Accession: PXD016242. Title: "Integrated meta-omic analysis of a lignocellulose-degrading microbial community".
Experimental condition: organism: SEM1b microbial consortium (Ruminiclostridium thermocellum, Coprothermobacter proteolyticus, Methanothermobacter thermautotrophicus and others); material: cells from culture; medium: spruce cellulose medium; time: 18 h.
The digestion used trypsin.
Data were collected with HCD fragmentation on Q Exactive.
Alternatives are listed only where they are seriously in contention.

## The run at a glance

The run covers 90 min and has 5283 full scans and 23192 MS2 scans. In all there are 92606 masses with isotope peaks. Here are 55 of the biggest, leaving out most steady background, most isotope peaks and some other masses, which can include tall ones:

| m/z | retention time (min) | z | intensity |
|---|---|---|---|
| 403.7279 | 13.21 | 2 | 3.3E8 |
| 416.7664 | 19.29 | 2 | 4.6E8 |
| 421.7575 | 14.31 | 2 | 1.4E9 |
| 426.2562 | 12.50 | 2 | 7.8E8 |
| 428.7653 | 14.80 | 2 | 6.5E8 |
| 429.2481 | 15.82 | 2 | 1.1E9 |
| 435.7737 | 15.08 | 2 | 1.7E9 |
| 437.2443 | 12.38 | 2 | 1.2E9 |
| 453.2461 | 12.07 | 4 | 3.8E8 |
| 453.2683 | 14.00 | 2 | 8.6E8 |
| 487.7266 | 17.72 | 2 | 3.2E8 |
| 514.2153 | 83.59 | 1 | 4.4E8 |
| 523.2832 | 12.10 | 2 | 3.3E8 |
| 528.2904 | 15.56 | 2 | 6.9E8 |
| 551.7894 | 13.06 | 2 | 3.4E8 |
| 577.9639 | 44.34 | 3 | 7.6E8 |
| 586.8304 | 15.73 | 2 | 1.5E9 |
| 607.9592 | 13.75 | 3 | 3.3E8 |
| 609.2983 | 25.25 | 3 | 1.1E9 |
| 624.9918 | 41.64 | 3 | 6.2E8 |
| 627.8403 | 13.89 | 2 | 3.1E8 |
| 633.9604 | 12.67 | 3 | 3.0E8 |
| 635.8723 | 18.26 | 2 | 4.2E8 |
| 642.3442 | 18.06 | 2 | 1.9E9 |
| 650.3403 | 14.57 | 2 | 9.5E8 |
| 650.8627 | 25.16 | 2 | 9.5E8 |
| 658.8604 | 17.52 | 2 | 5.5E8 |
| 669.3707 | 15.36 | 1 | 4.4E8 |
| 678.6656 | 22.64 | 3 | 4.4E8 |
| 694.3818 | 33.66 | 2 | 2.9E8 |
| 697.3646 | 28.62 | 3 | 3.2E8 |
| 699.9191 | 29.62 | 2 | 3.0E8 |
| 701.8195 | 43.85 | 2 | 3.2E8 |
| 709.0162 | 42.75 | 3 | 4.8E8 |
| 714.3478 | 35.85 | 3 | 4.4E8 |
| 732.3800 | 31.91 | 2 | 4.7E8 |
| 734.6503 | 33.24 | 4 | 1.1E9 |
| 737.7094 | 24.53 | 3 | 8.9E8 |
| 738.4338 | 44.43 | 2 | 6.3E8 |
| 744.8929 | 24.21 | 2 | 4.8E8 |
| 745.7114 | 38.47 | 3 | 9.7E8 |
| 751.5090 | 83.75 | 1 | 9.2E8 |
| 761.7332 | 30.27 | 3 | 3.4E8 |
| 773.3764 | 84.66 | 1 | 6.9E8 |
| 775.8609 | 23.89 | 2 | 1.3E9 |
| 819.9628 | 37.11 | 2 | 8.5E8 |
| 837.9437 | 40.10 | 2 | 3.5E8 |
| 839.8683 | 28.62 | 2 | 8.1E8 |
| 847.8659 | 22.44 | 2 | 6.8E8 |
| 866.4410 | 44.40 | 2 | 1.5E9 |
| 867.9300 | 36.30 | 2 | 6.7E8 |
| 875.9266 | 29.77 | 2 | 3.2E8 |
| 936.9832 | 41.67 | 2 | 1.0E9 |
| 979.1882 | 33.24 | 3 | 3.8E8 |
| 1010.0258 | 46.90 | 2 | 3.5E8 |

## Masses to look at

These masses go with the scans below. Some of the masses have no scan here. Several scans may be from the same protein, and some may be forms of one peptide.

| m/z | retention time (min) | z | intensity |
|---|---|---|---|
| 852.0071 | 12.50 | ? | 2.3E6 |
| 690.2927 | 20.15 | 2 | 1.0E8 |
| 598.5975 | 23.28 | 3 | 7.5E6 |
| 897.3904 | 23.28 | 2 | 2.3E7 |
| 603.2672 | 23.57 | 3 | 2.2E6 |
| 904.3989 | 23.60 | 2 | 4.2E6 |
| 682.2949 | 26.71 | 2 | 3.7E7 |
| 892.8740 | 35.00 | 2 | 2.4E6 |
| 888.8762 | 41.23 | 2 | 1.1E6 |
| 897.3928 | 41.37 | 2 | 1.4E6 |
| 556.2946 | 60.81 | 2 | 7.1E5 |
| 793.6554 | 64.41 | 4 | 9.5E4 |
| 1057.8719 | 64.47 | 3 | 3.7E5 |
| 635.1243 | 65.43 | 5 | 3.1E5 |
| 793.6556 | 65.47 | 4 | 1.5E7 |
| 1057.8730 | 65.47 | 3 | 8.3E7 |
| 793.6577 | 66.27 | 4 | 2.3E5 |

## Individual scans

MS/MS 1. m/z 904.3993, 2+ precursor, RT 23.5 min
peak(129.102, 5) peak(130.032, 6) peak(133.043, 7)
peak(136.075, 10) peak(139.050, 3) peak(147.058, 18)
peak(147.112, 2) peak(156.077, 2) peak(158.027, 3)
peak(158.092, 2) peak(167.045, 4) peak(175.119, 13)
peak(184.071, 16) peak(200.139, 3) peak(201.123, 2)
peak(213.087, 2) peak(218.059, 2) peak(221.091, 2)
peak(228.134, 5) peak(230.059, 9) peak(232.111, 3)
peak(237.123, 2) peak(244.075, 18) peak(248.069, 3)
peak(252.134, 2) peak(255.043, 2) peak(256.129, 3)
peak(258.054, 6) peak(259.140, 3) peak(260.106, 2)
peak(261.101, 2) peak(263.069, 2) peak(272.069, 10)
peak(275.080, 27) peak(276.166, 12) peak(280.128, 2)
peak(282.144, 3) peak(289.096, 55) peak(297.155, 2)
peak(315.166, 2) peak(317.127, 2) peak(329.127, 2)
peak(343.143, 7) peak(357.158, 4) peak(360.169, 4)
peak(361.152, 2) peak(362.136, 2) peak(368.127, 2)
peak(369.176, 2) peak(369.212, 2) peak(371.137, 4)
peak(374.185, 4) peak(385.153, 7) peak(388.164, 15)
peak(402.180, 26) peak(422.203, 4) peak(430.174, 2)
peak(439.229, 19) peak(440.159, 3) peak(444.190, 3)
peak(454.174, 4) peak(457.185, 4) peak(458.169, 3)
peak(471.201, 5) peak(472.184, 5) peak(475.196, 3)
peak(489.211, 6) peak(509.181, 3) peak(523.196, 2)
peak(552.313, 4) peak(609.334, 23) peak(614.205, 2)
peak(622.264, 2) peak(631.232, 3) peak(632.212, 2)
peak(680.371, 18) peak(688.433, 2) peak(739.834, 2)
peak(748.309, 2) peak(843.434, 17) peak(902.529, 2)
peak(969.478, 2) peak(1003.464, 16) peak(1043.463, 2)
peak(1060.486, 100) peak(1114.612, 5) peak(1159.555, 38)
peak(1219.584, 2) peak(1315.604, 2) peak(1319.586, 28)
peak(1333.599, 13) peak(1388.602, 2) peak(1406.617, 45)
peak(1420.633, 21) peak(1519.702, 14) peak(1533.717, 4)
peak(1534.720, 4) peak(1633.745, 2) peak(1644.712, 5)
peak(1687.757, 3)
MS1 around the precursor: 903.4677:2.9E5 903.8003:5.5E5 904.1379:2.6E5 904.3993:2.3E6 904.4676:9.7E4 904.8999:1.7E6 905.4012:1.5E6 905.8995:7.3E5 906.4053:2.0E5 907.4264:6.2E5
Matches:
1) C(pam)NLSC(cam)VGC(cam)YAGLYTR - good
Protein: Fe-S oxidoreductase (COPRO5265_1239, B5Y9U8, Coprothermobacter proteolyticus)
Peak identities: y9 (1060.486), b2 (289.096), y12 (1406.617), y10 (1159.555), y11 (1319.586), b3 (402.180), y5 (609.334), y3 (439.229), a1 (147.058), y6 (680.371), y7 (843.434), y8 (1003.464), y13 (1519.702), y1 (175.119), y2 (276.166), b2-NH3 (272.069), Y immonium (136.075), internal SC(cam)-H2O (230.059), b3-NH3 (385.153), C(cam) immonium (133.043), internal LSC(cam)-H2O (343.143), b4 (489.211), b4-H2O (471.201), b4-NH3 (472.184), internal NL (228.134), y4 (552.313), a3 (374.185), y3-NH3 (422.203), internal NL-CO (200.139), b5-H2O (631.232), y2-NH3 (259.140), internal SC(cam) (248.069), internal NLSC(cam) (475.196), internal C(cam)V-CO (232.111), internal NLS (315.166), y12-H2O (1388.602), internal LSC(cam) (361.152), internal NLS-H2O (297.155), internal LS (201.123), b6 (748.309), a2 (261.101), internal GC(cam) (218.059), y14 (1633.745), y9-NH3 (1043.463), b5-NH3 (632.212), internal C(cam)V (260.106), y1-NH3 (158.092), internal C(cam)VG (317.127)

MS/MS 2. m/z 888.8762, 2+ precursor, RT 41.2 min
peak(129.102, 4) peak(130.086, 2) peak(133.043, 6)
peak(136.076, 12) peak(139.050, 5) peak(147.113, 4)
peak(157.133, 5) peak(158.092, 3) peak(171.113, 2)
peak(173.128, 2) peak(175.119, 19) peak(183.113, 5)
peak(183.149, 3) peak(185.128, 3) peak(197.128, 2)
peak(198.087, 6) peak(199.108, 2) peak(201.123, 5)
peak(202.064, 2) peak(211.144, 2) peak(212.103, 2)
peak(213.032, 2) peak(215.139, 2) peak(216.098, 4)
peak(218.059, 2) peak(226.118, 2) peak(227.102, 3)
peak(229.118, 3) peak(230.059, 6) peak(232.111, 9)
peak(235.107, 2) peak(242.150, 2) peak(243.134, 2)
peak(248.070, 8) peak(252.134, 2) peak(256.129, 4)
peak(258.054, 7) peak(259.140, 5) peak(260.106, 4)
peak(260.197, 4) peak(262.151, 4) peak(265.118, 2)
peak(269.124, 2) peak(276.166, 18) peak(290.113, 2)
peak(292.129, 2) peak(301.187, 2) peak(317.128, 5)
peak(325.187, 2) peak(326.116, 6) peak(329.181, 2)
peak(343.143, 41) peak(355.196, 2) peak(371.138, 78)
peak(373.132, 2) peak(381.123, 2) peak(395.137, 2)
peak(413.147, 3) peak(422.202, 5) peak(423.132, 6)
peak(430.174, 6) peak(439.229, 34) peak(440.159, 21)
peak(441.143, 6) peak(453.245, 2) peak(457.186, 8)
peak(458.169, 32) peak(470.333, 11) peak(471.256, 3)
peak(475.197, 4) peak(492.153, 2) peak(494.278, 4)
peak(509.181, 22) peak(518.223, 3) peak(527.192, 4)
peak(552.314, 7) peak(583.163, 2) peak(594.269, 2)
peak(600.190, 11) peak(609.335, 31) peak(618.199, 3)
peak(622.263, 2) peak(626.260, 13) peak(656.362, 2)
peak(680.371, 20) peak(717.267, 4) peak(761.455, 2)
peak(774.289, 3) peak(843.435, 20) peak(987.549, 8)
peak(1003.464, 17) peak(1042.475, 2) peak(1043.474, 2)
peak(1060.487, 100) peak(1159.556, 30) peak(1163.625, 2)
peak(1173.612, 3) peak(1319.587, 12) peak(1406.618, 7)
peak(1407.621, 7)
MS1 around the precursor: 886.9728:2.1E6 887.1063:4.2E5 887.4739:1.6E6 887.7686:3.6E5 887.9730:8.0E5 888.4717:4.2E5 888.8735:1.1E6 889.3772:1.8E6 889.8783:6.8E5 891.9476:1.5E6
Against scan 1, the neutral mass is about 31.05 Da lighter. Shared peaks include scan 1's y5, y6, y7, y8, y9, y10, y11 and y12. Moved by the same mass: that scan's b2 to 258.054, b3 to 371.138, b4 to 458.169, b6 to 717.267.
Matches:
1) C(cam)N(-nh3)LSC(cam)VGC(cam)YAGLYTR - fair
Protein: Fe-S oxidoreductase (COPRO5265_1239, B5Y9U8, Coprothermobacter proteolyticus), if the peptide is right
Peak identities: y9 (1060.487), b3 (371.138), a3 (343.143), y3 (439.229), b4 (458.169), y5 (609.335), y10 (1159.556), b4-H2O (440.159), y6 (680.371), y7 (843.435), y1 (175.119), y2 (276.166), y8 (1003.464), Y immonium (136.076), y11 (1319.587), b5-H2O (600.190), internal C(cam)V-CO (232.111), internal SC(cam) (248.070), b2 (258.054), y12 isotope (1407.621), y4 (552.314), y12 (1406.618), a1 (133.043), a4 (430.174), b4-NH3 (441.143), a2 (230.059), y2-NH3 (259.140), internal LS-H2O (183.113), internal LS (201.123), y3-NH3 (422.202), internal C(cam)VG (317.128), b6 (717.267), internal C(cam)V (260.106), b5 (618.199), y1-NH3 (158.092), b7 (774.289), internal LS-CO (173.128), internal GC(cam) (218.059), internal YA (235.107), internal C(cam)YA (395.137), internal YAG (292.129), internal AGL (242.150), internal YT (265.118), internal GL (171.113), internal GC(cam)Y (381.123), y9-H2O (1042.475)

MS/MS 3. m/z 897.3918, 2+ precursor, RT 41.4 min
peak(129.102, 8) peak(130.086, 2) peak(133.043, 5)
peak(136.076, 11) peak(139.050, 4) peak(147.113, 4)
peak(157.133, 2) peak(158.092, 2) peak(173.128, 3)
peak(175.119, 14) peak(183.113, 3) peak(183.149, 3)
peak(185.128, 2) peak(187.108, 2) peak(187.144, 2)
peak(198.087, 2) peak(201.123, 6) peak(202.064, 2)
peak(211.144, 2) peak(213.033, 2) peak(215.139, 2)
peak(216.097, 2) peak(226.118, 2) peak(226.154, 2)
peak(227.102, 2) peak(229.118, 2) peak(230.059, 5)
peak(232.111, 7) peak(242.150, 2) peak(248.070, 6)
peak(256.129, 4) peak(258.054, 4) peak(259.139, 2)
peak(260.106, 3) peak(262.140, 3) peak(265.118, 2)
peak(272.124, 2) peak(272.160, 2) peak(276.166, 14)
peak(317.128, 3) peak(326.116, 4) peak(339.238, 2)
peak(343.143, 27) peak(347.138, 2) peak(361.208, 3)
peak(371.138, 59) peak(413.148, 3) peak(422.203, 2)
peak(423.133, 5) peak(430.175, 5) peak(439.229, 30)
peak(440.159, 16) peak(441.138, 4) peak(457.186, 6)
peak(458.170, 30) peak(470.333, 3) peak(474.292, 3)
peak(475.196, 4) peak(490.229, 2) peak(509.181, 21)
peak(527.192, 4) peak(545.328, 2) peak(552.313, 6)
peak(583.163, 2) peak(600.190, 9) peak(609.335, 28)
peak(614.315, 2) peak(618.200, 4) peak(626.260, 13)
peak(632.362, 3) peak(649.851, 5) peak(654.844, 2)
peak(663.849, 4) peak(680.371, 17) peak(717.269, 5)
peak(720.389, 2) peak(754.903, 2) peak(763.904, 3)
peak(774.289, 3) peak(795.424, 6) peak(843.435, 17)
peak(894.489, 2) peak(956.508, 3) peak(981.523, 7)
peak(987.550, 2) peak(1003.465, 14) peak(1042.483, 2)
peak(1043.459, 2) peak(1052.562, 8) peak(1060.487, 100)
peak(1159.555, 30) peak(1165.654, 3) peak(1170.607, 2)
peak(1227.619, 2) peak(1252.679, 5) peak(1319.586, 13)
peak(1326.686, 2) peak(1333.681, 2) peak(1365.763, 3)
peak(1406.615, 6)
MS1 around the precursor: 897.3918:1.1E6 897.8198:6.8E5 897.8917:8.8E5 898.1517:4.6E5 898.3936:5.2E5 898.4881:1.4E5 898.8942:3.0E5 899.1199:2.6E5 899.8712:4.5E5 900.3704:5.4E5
Compared with scan 1, the neutral mass is about 14.02 Da lighter. Shared peaks include that scan's y5, y6, y7, y8, y9, y10, y11 and y12. Moved by the same mass: scan 1's b4 to 475.196.
Matches:
1) C(cam)NLSC(cam)VGC(cam)YAGLYTR - firm
Protein: Fe-S oxidoreductase (COPRO5265_1239, B5Y9U8, Coprothermobacter proteolyticus)
Peak identities: y9 (1060.487), b3-NH3 (371.138), y3 (439.229), y10 (1159.555), b4-NH3 (458.170), y5 (609.335), y6 (680.371), y7 (843.435), y2 (276.166), y8 (1003.465), y1 (175.119), y11 (1319.586), Y immonium (136.076), internal C(cam)V-CO (232.111), internal LS (201.123), y12 (1406.615), internal SC(cam) (248.070), b4-H2O (457.186), y4 (552.313), a1 (133.043), internal SC(cam)-H2O (230.059), b6-NH3 (717.269), b5-NH3 (618.200), b4 (475.196), b2-NH3 (258.054), b7-NH3 (774.289), internal C(cam)VG (317.128), internal LS-H2O (183.113), internal LS-CO (173.128), internal C(cam)V (260.106), y1-NH3 (158.092), y2-NH3 (259.139), y3-NH3 (422.203), y9-NH3 (1043.459), internal AGL (242.150), internal YT (265.118), internal SC(cam)V (347.138), y9-H2O (1042.483)

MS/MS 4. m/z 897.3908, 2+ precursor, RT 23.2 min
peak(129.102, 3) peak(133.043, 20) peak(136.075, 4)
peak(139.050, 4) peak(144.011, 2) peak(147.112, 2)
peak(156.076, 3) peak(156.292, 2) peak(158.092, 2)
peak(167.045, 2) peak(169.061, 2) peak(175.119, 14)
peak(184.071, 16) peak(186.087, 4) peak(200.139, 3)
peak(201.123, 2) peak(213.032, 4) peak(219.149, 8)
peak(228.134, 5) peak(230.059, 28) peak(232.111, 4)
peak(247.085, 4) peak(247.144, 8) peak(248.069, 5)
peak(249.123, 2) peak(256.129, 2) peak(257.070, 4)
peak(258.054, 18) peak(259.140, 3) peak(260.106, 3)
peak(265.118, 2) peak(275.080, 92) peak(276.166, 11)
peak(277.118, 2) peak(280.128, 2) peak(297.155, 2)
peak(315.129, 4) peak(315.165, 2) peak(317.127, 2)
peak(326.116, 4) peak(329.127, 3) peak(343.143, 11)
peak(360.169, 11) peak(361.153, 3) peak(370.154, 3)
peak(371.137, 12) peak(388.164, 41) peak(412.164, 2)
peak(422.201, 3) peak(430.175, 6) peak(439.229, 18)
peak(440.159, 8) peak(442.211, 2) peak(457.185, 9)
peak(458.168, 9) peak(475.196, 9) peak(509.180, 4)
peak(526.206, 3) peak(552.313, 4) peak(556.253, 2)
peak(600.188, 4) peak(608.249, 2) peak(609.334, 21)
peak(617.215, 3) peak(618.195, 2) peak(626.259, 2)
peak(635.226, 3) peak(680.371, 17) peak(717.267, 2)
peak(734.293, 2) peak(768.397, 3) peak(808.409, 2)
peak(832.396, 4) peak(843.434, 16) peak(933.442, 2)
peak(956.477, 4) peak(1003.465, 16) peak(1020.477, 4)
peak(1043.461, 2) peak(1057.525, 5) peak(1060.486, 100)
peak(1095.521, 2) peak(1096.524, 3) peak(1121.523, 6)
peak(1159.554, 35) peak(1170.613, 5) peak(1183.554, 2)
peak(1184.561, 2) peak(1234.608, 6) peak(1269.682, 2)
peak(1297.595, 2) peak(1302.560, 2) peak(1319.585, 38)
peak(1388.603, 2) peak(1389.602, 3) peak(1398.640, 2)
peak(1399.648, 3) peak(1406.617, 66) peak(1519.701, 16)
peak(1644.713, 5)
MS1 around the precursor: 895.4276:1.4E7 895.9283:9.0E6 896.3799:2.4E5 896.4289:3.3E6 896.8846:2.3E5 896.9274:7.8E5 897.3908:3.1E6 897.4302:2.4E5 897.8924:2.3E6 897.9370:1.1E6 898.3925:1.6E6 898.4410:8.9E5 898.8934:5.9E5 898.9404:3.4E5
Same precursor as scan 3, but 18 min earlier. The peaks in common include scan 3's y5, y6, y7, y8, y9, y10, y11 and y12.
Matches:
1) C(cam)NLSC(cam)VGC(cam)YAGLYTR - firm
Protein: Fe-S oxidoreductase (COPRO5265_1239, B5Y9U8, Coprothermobacter proteolyticus)
Peak identities: y9 (1060.486), b2 (275.080), y12 (1406.617), b3 (388.164), y11 (1319.585), y10 (1159.554), internal SC(cam)-H2O (230.059), y5 (609.334), a1 (133.043), y3 (439.229), b2-NH3 (258.054), y6 (680.371), y13 (1519.701), y7 (843.434), y8 (1003.465), y1 (175.119), b3-NH3 (371.137), internal LSC(cam)-H2O (343.143), a3 (360.169), y2 (276.166), b4 (475.196), b4-H2O (457.185), b4-NH3 (458.168), internal NL (228.134), internal SC(cam) (248.069), b2-H2O (257.070), Y immonium (136.075), y4 (552.313), a2 (247.085), internal C(cam)V-CO (232.111), b5-H2O (617.215), internal NL-CO (200.139), y2-NH3 (259.140), y12-NH3 (1389.602), b3-H2O (370.154), internal C(cam)V (260.106), b5 (635.226), y3-NH3 (422.201), internal LSC(cam) (361.153), internal LS (201.123), y9-NH3 (1043.461), internal NLS-H2O (297.155), b6 (734.293), b6-NH3 (717.267), y12-H2O (1388.603), y11-NH3 (1302.560), internal C(cam)VG (317.127), b5-NH3 (618.195), internal NLS (315.165), internal YT (265.118), y1-NH3 (158.092)

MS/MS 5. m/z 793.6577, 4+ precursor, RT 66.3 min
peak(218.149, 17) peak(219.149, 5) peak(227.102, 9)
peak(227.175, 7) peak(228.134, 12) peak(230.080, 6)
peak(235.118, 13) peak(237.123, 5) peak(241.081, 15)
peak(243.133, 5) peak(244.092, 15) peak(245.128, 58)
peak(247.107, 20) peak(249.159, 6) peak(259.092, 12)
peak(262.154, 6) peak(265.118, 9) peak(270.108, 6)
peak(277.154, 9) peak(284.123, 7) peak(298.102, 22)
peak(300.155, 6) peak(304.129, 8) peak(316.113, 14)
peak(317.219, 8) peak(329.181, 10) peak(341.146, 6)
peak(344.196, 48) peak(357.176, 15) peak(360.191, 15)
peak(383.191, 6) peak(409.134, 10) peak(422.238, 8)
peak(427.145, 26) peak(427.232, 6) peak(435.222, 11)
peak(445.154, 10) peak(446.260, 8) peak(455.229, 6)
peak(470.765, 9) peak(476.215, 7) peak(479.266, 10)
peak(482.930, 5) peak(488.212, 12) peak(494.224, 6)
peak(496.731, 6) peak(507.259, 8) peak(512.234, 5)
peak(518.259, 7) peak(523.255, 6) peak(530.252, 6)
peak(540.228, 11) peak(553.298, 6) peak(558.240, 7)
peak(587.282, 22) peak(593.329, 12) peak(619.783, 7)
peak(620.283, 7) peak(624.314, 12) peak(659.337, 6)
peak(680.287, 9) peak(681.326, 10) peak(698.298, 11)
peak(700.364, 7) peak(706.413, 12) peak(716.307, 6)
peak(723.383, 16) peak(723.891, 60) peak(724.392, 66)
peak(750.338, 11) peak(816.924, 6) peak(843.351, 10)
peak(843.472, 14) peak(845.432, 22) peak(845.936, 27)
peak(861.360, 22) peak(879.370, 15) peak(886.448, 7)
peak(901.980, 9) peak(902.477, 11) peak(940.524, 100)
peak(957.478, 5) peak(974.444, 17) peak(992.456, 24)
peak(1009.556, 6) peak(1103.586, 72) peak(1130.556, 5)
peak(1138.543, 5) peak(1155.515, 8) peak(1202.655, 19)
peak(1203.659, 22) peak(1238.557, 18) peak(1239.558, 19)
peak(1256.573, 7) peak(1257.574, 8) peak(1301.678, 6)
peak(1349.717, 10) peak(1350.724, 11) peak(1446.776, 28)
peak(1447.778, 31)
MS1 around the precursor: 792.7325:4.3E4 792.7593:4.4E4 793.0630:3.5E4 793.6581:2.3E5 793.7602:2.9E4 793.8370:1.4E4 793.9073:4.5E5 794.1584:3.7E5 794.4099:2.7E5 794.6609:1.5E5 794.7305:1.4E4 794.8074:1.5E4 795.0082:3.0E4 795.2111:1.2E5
Matches:
1) EGEELGTYLYTILGGEPFVYPHLFEVAK - good
Protein: Fe-S oxidoreductase (COPRO5265_1239, B5Y9U8, Coprothermobacter proteolyticus)
Peak identities: y8 (940.524), y9 (1103.586), y12^2 isotope (724.392), y12^2 (723.891), internal PF (245.128), internal PFV (344.196), y12 isotope (1447.778), y12 (1446.776), y15^2 isotope (845.936), b4-H2O (427.145), b9 (992.456), y10 isotope (1203.659), b3-H2O (298.102), b8-H2O (861.360), y15^2 (845.432), internal TY-H2O (247.107), y10 (1202.655), b11-H2O isotope (1239.558), b11-H2O (1238.557), y2 (218.149), b9-H2O (974.444), internal PHLFEV (723.383), internal GGE (244.092), b8 (879.370), internal VYP (360.191), internal LGGE (357.176), internal EE-H2O (241.081), b3 (316.113), y7 (843.472), internal PH (235.118), internal EE (259.092), y6 (706.413), y5 (593.329), internal PHLFE (624.314), internal LGG (228.134), b5-H2O (540.228), y16^2 isotope (902.477), y11 isotope (1350.724), b7-H2O (698.298), internal LGTY (435.222), y11 (1349.717), b4 (445.154), internal TY (265.118), y8^2 (470.765), internal YL (277.154), y16^2 (901.980), internal EP (227.102), b10 (1155.515), internal PFVY (507.259), y7^2 (422.238), b11 isotope (1257.574), y3 (317.219), y4 (446.260), b11 (1256.573), internal IL (227.175), internal GEP (284.123), b5 (558.240), y14^2 (816.924), b7 (716.307), internal YL-CO (249.159), internal GGEP (341.146), internal ELG (300.155), y12^3 (482.930), internal TY-CO (237.123), internal EL (243.133)

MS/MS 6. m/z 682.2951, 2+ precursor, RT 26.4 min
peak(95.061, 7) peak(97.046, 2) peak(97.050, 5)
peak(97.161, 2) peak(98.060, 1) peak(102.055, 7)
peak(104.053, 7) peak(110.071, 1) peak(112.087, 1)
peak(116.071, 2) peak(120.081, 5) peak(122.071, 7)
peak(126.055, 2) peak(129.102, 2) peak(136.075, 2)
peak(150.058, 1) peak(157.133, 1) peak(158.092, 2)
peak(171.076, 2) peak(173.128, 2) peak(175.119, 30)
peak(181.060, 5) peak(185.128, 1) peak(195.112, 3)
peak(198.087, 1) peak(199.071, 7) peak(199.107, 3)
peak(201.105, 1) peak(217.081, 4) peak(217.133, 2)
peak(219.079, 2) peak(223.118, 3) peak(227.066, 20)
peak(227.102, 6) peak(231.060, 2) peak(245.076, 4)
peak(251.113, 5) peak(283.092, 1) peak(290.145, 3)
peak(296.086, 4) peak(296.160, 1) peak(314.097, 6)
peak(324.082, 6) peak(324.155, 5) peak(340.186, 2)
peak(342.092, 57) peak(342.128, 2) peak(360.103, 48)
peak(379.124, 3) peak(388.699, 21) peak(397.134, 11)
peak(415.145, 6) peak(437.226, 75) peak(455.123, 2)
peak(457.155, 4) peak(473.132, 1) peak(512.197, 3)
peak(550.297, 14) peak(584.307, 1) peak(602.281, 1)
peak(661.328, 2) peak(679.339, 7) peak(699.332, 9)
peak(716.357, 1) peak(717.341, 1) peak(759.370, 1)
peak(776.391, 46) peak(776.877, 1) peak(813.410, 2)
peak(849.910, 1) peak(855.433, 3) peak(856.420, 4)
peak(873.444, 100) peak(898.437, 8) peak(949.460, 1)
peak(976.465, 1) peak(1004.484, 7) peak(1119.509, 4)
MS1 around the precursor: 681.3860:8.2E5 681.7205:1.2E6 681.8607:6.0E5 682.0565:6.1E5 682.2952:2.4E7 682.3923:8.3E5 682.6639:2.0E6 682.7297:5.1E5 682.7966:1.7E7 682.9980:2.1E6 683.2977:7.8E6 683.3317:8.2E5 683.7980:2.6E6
Matches:
1) EDDMPPELFDR - firm
Protein: Fe-S oxidoreductase (COPRO5265_1239, B5Y9U8, Coprothermobacter proteolyticus)
Peak identities: y7 (873.444), y7^2 (437.226), b3-H2O (342.092), b3 (360.103), y6 (776.391), y1 (175.119), y6^2 (388.699), b2-H2O (227.066), y4 (550.297), internal PPELFD (699.332), M immonium (104.053), a1 (102.055), y5 (679.339), y8 (1004.484), internal PE (227.102), internal PPE (324.155), F immonium (120.081), y9 (1119.509), a2 (217.081), y7-NH3 (856.420), b2 (245.076), y7-H2O (855.433), internal PP (195.112), internal PE-CO (199.107), y2 (290.145), internal DD (231.060), y1-NH3 (158.092), y5-H2O (661.328), internal PEL (340.186), internal PELFD (602.281), y6-NH3 (759.370), b4-H2O (473.132), internal PPELF (584.307), R-NH3 immonium (112.087)

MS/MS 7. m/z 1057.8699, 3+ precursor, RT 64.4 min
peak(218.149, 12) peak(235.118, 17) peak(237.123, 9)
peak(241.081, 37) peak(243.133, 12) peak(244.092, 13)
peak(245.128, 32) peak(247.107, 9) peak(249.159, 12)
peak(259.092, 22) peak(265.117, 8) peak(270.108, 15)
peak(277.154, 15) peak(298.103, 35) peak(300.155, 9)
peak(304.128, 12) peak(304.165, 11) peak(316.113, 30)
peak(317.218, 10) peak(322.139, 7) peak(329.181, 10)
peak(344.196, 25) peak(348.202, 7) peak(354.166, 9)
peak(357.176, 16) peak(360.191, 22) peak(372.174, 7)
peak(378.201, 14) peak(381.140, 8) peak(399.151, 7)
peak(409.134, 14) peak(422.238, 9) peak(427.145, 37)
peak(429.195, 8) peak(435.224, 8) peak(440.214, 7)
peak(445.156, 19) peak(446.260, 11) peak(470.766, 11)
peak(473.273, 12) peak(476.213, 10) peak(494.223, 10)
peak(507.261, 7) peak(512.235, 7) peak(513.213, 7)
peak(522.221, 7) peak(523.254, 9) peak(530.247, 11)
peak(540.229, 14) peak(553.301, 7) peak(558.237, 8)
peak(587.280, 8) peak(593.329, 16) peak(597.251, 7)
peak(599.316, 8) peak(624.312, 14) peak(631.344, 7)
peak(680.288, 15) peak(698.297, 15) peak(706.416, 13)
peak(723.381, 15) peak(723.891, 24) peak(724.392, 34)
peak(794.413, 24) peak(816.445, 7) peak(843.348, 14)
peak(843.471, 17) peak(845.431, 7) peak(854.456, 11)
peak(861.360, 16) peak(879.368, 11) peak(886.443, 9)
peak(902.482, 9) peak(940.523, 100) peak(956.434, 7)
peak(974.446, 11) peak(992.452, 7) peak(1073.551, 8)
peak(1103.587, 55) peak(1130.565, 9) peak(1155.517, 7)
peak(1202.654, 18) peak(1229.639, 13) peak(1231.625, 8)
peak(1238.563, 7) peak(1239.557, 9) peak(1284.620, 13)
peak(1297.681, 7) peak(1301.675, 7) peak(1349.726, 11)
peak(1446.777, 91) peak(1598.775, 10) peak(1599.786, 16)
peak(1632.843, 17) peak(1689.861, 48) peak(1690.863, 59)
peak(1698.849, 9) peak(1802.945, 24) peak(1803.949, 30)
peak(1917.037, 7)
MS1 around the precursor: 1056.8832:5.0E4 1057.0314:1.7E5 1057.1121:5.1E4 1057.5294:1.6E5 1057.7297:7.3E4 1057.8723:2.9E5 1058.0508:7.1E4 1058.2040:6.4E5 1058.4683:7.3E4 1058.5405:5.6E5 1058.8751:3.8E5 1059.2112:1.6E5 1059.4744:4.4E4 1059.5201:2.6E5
The same neutral mass as scan 5, at another charge, but 2 min earlier. Shared peaks include scan 5's y8, y8^2, y9, y10, y11, y12, y12^2 and y15^2.
Matches:
1) EGEELGTYLYTILGGEPFVYPHLFEVAK - firm
Protein: Fe-S oxidoreductase (COPRO5265_1239, B5Y9U8, Coprothermobacter proteolyticus)
Peak identities: y8 (940.523), y12 (1446.777), y15 isotope (1690.863), y9 (1103.587), y15 (1689.861), internal EE-H2O (241.081), b4-H2O (427.145), b3-H2O (298.103), y12^2 isotope (724.392), internal PF (245.128), b3 (316.113), y16 isotope (1803.949), internal PFV (344.196), y16 (1802.945), y12^2 (723.891), internal VYP (360.191), internal EE (259.092), b4 (445.156), y10 (1202.654), y7 (843.471), y14 (1632.843), internal PH (235.118), internal LGGE (357.176), b8-H2O (861.360), y5 (593.329), b7-H2O (698.297), internal PHLFEV (723.381), internal YL (277.154), internal TYL (378.201), internal PHLFE (624.312), b5-H2O (540.229), y6 (706.416), internal GGE (244.092), internal YL-CO (249.159), internal GTY-H2O (304.128), internal EL (243.133), y2 (218.149), b9-H2O (974.446), y4 (446.260), a5 (530.247), b8 (879.368), y8^2 (470.766), y11 (1349.726), y3 (317.218), b11-H2O isotope (1239.557), internal ELG (300.155), y7^2 (422.238), internal TY-H2O (247.107), internal EEL-H2O (354.166), internal TY-CO (237.123), b5 (558.237), internal LGTY (435.224), internal TY (265.117), internal GEEL (429.195), internal PFVY (507.261), internal PHL (348.202), internal YLY (440.214), b9 (992.452), internal EEL (372.174), internal GTY (322.139), b10 (1155.517), b11-H2O (1238.563), y15^2 (845.431), b6-H2O (597.251)

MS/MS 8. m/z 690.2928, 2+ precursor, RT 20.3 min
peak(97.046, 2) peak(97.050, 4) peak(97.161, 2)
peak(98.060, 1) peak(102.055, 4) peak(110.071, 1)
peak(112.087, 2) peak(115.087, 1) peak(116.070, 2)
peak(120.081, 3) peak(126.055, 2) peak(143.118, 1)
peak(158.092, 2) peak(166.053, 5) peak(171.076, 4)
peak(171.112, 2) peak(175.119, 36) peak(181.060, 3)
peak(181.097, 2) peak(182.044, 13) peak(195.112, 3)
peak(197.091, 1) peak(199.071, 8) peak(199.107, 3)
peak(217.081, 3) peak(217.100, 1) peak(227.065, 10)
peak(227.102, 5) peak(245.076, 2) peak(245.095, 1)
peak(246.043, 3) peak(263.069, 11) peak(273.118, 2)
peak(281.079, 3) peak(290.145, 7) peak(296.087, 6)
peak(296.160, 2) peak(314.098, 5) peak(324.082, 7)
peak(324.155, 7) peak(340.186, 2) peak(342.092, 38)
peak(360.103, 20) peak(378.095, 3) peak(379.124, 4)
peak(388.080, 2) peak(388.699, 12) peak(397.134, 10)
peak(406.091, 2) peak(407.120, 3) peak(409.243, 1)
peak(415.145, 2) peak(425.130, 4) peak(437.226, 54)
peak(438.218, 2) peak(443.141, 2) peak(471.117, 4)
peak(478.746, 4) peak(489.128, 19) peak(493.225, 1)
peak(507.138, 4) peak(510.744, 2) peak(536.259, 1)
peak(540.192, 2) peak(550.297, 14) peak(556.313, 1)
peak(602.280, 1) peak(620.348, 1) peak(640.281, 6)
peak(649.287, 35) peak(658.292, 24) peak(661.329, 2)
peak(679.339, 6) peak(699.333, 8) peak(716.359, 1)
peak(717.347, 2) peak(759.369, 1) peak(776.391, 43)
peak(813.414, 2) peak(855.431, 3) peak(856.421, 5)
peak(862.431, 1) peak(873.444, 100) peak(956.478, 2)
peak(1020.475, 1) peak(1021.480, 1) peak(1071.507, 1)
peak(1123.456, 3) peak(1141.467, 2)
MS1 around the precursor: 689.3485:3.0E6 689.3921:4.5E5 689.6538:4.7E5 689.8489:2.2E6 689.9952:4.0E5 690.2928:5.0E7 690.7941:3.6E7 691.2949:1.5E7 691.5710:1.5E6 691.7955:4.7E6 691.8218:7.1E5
Compared with scan 6, this peptide measures about 16.00 Da heavier. The peaks in common include scan 6's y1, y2, y4, y5, y6, y6^2, y7 and y7^2. Moved by the same mass: scan 6's y8 to 1020.475.
Matches:
1) EDDM(ox)PPELFDR - firm
Protein: Fe-S oxidoreductase (COPRO5265_1239, B5Y9U8, Coprothermobacter proteolyticus)
Peak identities: y7 (873.444), y7^2 (437.226), y6 (776.391), b3-H2O (342.092), y1 (175.119), prec-CH4SO^2 (658.292), b3 (360.103), b4-H2O (489.128), y4 (550.297), y6^2 (388.699), internal DM(ox) (263.069), b2-H2O (227.065), internal PPELFD (699.333), y2 (290.145), internal PPE (324.155), y5 (679.339), y7-NH3 (856.421), internal PE (227.102), b4 (507.138), y8-CH4SO^2 (478.746), a1 (102.055), F immonium (120.081), y7-H2O (855.431), internal PE-CO (199.107), internal DDM(ox) (378.095), internal PP (195.112), a2 (217.081), y2-NH3 (273.118), y1-NH3 (158.092), b10-CH4SO (1141.467), R-NH3 immonium (112.087), b2 (245.076), b4-CH4SO (443.141), internal PEL (340.186), b5-CH4SO (540.192), y5-H2O (661.329), y8-CH4SO (956.478), y8^2 (510.744), y6-NH3 (759.369), internal M(ox)P (245.095), y9-CH4SO (1071.507), y8 isotope (1021.480), internal PELFD (602.280), y8 (1020.475), internal M(ox)P-CO (217.100)

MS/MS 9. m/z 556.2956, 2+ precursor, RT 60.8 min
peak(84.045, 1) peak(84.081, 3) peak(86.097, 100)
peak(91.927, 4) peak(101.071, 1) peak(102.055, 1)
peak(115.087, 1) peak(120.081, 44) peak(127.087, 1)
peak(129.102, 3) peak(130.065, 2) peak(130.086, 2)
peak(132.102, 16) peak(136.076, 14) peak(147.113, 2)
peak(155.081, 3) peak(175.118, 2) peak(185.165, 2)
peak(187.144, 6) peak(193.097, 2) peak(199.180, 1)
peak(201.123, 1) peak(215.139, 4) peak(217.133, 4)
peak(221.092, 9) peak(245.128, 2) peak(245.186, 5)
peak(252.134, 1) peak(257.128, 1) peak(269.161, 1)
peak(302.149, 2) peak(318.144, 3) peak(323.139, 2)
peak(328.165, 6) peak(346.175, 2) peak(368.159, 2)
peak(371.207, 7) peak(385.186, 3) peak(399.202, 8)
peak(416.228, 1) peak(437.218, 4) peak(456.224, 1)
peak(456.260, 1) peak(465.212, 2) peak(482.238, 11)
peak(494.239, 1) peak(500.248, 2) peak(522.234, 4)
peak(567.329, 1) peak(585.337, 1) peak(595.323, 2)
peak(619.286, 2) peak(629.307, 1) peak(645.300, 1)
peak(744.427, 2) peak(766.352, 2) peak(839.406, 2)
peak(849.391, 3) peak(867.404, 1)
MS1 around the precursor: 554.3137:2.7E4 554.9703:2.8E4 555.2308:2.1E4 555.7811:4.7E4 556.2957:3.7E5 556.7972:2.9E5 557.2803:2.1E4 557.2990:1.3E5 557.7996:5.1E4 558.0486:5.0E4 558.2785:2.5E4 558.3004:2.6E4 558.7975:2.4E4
Matches:
1) YGFPGPFTIL - firm
Protein: Fe-S oxidoreductase (COPRO5265_1239, B5Y9U8, Coprothermobacter proteolyticus)
Peak identities: L/I immonium (86.097), F immonium (120.081), y1 (132.102), Y immonium (136.076), b2 (221.092), internal FPGP (399.202), internal TI-CO (187.144), internal PFT-H2O (328.165), y2 (245.186), internal FP-CO (217.133), b5 (522.234), internal TI (215.139), a4 (437.218), internal PG (155.081), b8-H2O (849.391), b6 (619.286), internal PGPFT (500.248), internal PFT (346.175), b3 (368.159), a8 (839.406), b4 (465.212), internal GFP (302.149), b7 (766.352), internal FP (245.128), y7 (744.427), a2 (193.097), internal PG-CO (127.087), internal PGP (252.134), b8 (867.404), a5 (494.239)

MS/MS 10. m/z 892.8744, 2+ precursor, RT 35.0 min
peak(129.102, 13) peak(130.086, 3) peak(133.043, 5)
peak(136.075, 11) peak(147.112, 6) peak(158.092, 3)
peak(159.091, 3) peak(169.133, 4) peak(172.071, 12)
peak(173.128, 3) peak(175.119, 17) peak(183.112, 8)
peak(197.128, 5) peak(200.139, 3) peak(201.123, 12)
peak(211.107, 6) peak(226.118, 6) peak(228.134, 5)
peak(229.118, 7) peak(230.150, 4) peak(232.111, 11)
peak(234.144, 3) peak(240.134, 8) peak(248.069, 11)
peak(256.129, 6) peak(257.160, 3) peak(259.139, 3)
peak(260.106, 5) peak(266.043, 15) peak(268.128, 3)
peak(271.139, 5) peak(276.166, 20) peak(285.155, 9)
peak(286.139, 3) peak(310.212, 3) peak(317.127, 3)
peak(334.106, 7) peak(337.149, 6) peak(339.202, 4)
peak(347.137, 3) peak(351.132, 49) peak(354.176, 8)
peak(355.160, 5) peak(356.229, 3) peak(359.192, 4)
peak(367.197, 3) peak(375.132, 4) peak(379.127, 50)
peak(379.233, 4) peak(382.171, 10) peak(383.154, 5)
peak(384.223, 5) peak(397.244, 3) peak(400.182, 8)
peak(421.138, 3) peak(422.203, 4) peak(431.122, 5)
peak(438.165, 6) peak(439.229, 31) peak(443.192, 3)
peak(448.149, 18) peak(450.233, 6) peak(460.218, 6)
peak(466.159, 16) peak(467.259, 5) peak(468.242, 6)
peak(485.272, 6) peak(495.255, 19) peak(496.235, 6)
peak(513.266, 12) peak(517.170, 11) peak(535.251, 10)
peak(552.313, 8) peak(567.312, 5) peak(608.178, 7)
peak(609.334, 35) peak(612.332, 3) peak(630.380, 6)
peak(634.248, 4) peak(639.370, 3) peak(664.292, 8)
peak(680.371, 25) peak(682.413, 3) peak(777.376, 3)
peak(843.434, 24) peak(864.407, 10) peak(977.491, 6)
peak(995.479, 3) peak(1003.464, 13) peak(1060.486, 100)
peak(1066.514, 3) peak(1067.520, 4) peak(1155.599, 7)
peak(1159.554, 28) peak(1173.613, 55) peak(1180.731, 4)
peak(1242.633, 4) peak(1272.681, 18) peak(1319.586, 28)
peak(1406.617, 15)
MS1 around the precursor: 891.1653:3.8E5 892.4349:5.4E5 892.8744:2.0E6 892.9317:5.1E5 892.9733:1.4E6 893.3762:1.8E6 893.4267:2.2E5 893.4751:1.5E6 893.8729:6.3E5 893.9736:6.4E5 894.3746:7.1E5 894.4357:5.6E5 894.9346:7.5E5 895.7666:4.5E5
Compared with scan 4, the neutral mass is about 9.03 Da lighter. Recurring here: that scan's y5, y6, y7, y8, y9, y10, y11 and y12. Shifted by that mass: scan 4's b2 to 266.043, b3 to 379.127, b4 to 466.159.
Matches:
1) C(triox)NLSC(cam)VGC(cam)YAGLYTR - good
Protein: Fe-S oxidoreductase (COPRO5265_1239, B5Y9U8, Coprothermobacter proteolyticus)
Peak identities: y9 (1060.486), b3 (379.127), a3 (351.132), y5 (609.334), y3 (439.229), y10 (1159.554), y11 (1319.586), y6 (680.371), y7 (843.434), y2 (276.166), b4-H2O (448.149), y1 (175.119), b4 (466.159), y12 (1406.617), b2 (266.043), y8 (1003.464), internal LS (201.123), internal C(cam)V-CO (232.111), Y immonium (136.075), internal SC(cam) (248.069), internal LS-H2O (183.112), y4 (552.313), b5-H2O (608.178), a4 (438.165), internal LSC(cam)V (460.218), internal C(cam)V (260.106), C(cam) immonium (133.043), internal NL (228.134), y3-NH3 (422.203), y2-NH3 (259.139), internal NL-CO (200.139), y1-NH3 (158.092), internal LS-CO (173.128), internal C(cam)VG (317.127), internal SC(cam)V (347.137)

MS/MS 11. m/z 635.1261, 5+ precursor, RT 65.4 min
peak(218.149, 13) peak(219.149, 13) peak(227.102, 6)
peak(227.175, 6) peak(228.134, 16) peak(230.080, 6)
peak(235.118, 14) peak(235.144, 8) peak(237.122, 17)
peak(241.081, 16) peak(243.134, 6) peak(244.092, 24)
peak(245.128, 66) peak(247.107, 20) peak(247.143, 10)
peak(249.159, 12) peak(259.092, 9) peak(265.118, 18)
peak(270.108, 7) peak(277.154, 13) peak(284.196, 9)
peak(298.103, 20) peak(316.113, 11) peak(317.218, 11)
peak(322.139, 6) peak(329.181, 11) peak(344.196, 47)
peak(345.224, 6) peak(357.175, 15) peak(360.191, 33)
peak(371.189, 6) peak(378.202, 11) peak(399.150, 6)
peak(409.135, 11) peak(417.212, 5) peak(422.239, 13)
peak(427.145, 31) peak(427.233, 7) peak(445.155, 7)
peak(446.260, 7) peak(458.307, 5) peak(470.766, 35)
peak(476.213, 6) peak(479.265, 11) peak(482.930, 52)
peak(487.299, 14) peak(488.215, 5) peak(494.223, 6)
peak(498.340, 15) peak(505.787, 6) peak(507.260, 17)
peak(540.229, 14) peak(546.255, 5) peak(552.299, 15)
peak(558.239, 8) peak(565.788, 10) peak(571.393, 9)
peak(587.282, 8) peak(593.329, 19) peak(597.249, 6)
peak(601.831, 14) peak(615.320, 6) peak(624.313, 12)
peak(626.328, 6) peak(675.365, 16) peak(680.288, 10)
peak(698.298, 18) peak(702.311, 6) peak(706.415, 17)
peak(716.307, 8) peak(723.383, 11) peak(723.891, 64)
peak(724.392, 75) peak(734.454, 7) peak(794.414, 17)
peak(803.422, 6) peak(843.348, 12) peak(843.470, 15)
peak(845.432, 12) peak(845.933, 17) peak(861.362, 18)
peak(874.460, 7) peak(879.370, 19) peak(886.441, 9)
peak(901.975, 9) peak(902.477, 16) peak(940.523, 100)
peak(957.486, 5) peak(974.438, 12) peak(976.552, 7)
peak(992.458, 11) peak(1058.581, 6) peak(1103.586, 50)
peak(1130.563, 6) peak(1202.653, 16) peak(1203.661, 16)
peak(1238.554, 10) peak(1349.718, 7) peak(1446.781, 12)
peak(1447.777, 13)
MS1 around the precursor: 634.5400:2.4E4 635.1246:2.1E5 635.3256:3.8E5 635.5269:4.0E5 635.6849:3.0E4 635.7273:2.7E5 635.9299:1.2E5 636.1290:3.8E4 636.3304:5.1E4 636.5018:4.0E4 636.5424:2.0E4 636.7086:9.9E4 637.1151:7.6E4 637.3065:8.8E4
The same neutral mass as scan 7, at another charge. The peaks in common include scan 7's y8, y8^2, y9, y10, y11, y12, y12^2 and y15^2.
Matches:
1) EGEELGTYLYTILGGEPFVYPHLFEVAK - firm
Protein: Fe-S oxidoreductase (COPRO5265_1239, B5Y9U8, Coprothermobacter proteolyticus)
Peak identities: y8 (940.523), y12^2 isotope (724.392), internal PF (245.128), y12^2 (723.891), y12^3 (482.930), y9 (1103.586), internal PFV (344.196), y8^2 (470.766), internal VYP (360.191), b4-H2O (427.145), internal GGE (244.092), b3-H2O (298.103), internal TY-H2O (247.107), b8 (879.370), y5 (593.329), b8-H2O (861.362), b7-H2O (698.298), internal TY (265.118), internal PFVY (507.260), y15^2 isotope (845.933), internal TY-CO (237.122), y6 (706.415), y10 isotope (1203.661), y11^2 (675.365), internal EE-H2O (241.081), internal LGG (228.134), y10 (1202.653), y16^2 isotope (902.477), internal LGGE (357.175), y7 (843.470), y9^2 (552.299), internal PH (235.118), b5-H2O (540.229), y10^2 (601.831), y2 (218.149), internal YL (277.154), y12 isotope (1447.777), internal FV-CO (219.149), y7^2 (422.239), y12 (1446.781), internal PHLFE (624.313), y15^2 (845.432), internal YL-CO (249.159), b9-H2O (974.438), internal TYL (378.202), b9 (992.458), y3 (317.218), internal PHLFEV (723.383), b3 (316.113), b11-H2O (1238.554), internal FV (247.143), internal ILG (284.196), internal EE (259.092), y16^2 (901.975), b7 (716.307), b5 (558.239), y11 (1349.718), y4 (446.260), b4 (445.155), internal GTY (322.139), internal EL (243.134), b6-H2O (597.249), internal EP (227.102), internal IL (227.175)

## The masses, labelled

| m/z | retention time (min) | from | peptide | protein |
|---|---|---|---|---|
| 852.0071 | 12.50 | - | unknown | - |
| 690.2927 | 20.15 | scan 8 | EDDM(ox)PPELFDR | Fe-S oxidoreductase (B5Y9U8) |
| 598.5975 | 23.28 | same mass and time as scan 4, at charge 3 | C(cam)NLSC(cam)VGC(cam)YAGLYTR | Fe-S oxidoreductase (B5Y9U8) |
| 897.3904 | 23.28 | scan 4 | C(cam)NLSC(cam)VGC(cam)YAGLYTR | Fe-S oxidoreductase (B5Y9U8) |
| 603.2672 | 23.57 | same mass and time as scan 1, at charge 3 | C(pam)NLSC(cam)VGC(cam)YAGLYTR | Fe-S oxidoreductase (B5Y9U8) |
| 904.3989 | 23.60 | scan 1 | C(pam)NLSC(cam)VGC(cam)YAGLYTR | Fe-S oxidoreductase (B5Y9U8) |
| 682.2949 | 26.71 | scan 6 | EDDMPPELFDR | Fe-S oxidoreductase (B5Y9U8) |
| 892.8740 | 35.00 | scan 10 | C(triox)NLSC(cam)VGC(cam)YAGLYTR | Fe-S oxidoreductase (B5Y9U8) |
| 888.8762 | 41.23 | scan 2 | C(cam)N(-nh3)LSC(cam)VGC(cam)YAGLYTR (uncertain) | Fe-S oxidoreductase (B5Y9U8), if the peptide is right |
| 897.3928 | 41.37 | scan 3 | C(cam)NLSC(cam)VGC(cam)YAGLYTR | Fe-S oxidoreductase (B5Y9U8) |
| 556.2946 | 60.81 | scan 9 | YGFPGPFTIL | Fe-S oxidoreductase (B5Y9U8) |
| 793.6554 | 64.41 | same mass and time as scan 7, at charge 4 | EGEELGTYLYTILGGEPFVYPHLFEVAK | Fe-S oxidoreductase (B5Y9U8) |
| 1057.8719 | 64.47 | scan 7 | EGEELGTYLYTILGGEPFVYPHLFEVAK | Fe-S oxidoreductase (B5Y9U8) |
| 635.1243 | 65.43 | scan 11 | EGEELGTYLYTILGGEPFVYPHLFEVAK | Fe-S oxidoreductase (B5Y9U8) |
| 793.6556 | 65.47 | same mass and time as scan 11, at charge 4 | EGEELGTYLYTILGGEPFVYPHLFEVAK | Fe-S oxidoreductase (B5Y9U8) |
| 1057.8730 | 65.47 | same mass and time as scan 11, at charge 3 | EGEELGTYLYTILGGEPFVYPHLFEVAK | Fe-S oxidoreductase (B5Y9U8) |
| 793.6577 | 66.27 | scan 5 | EGEELGTYLYTILGGEPFVYPHLFEVAK | Fe-S oxidoreductase (B5Y9U8) |

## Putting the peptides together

- Scans 1, 3, 4, 5, 6, 7, 8, 9, 10 and 11: 4 peptides of Fe-S oxidoreductase (COPRO5265_1239, B5Y9U8, Coprothermobacter proteolyticus). These scans cover residues 101-110, 117-142 and 146-173 of its 477 residues. Scan 2 may belong here too.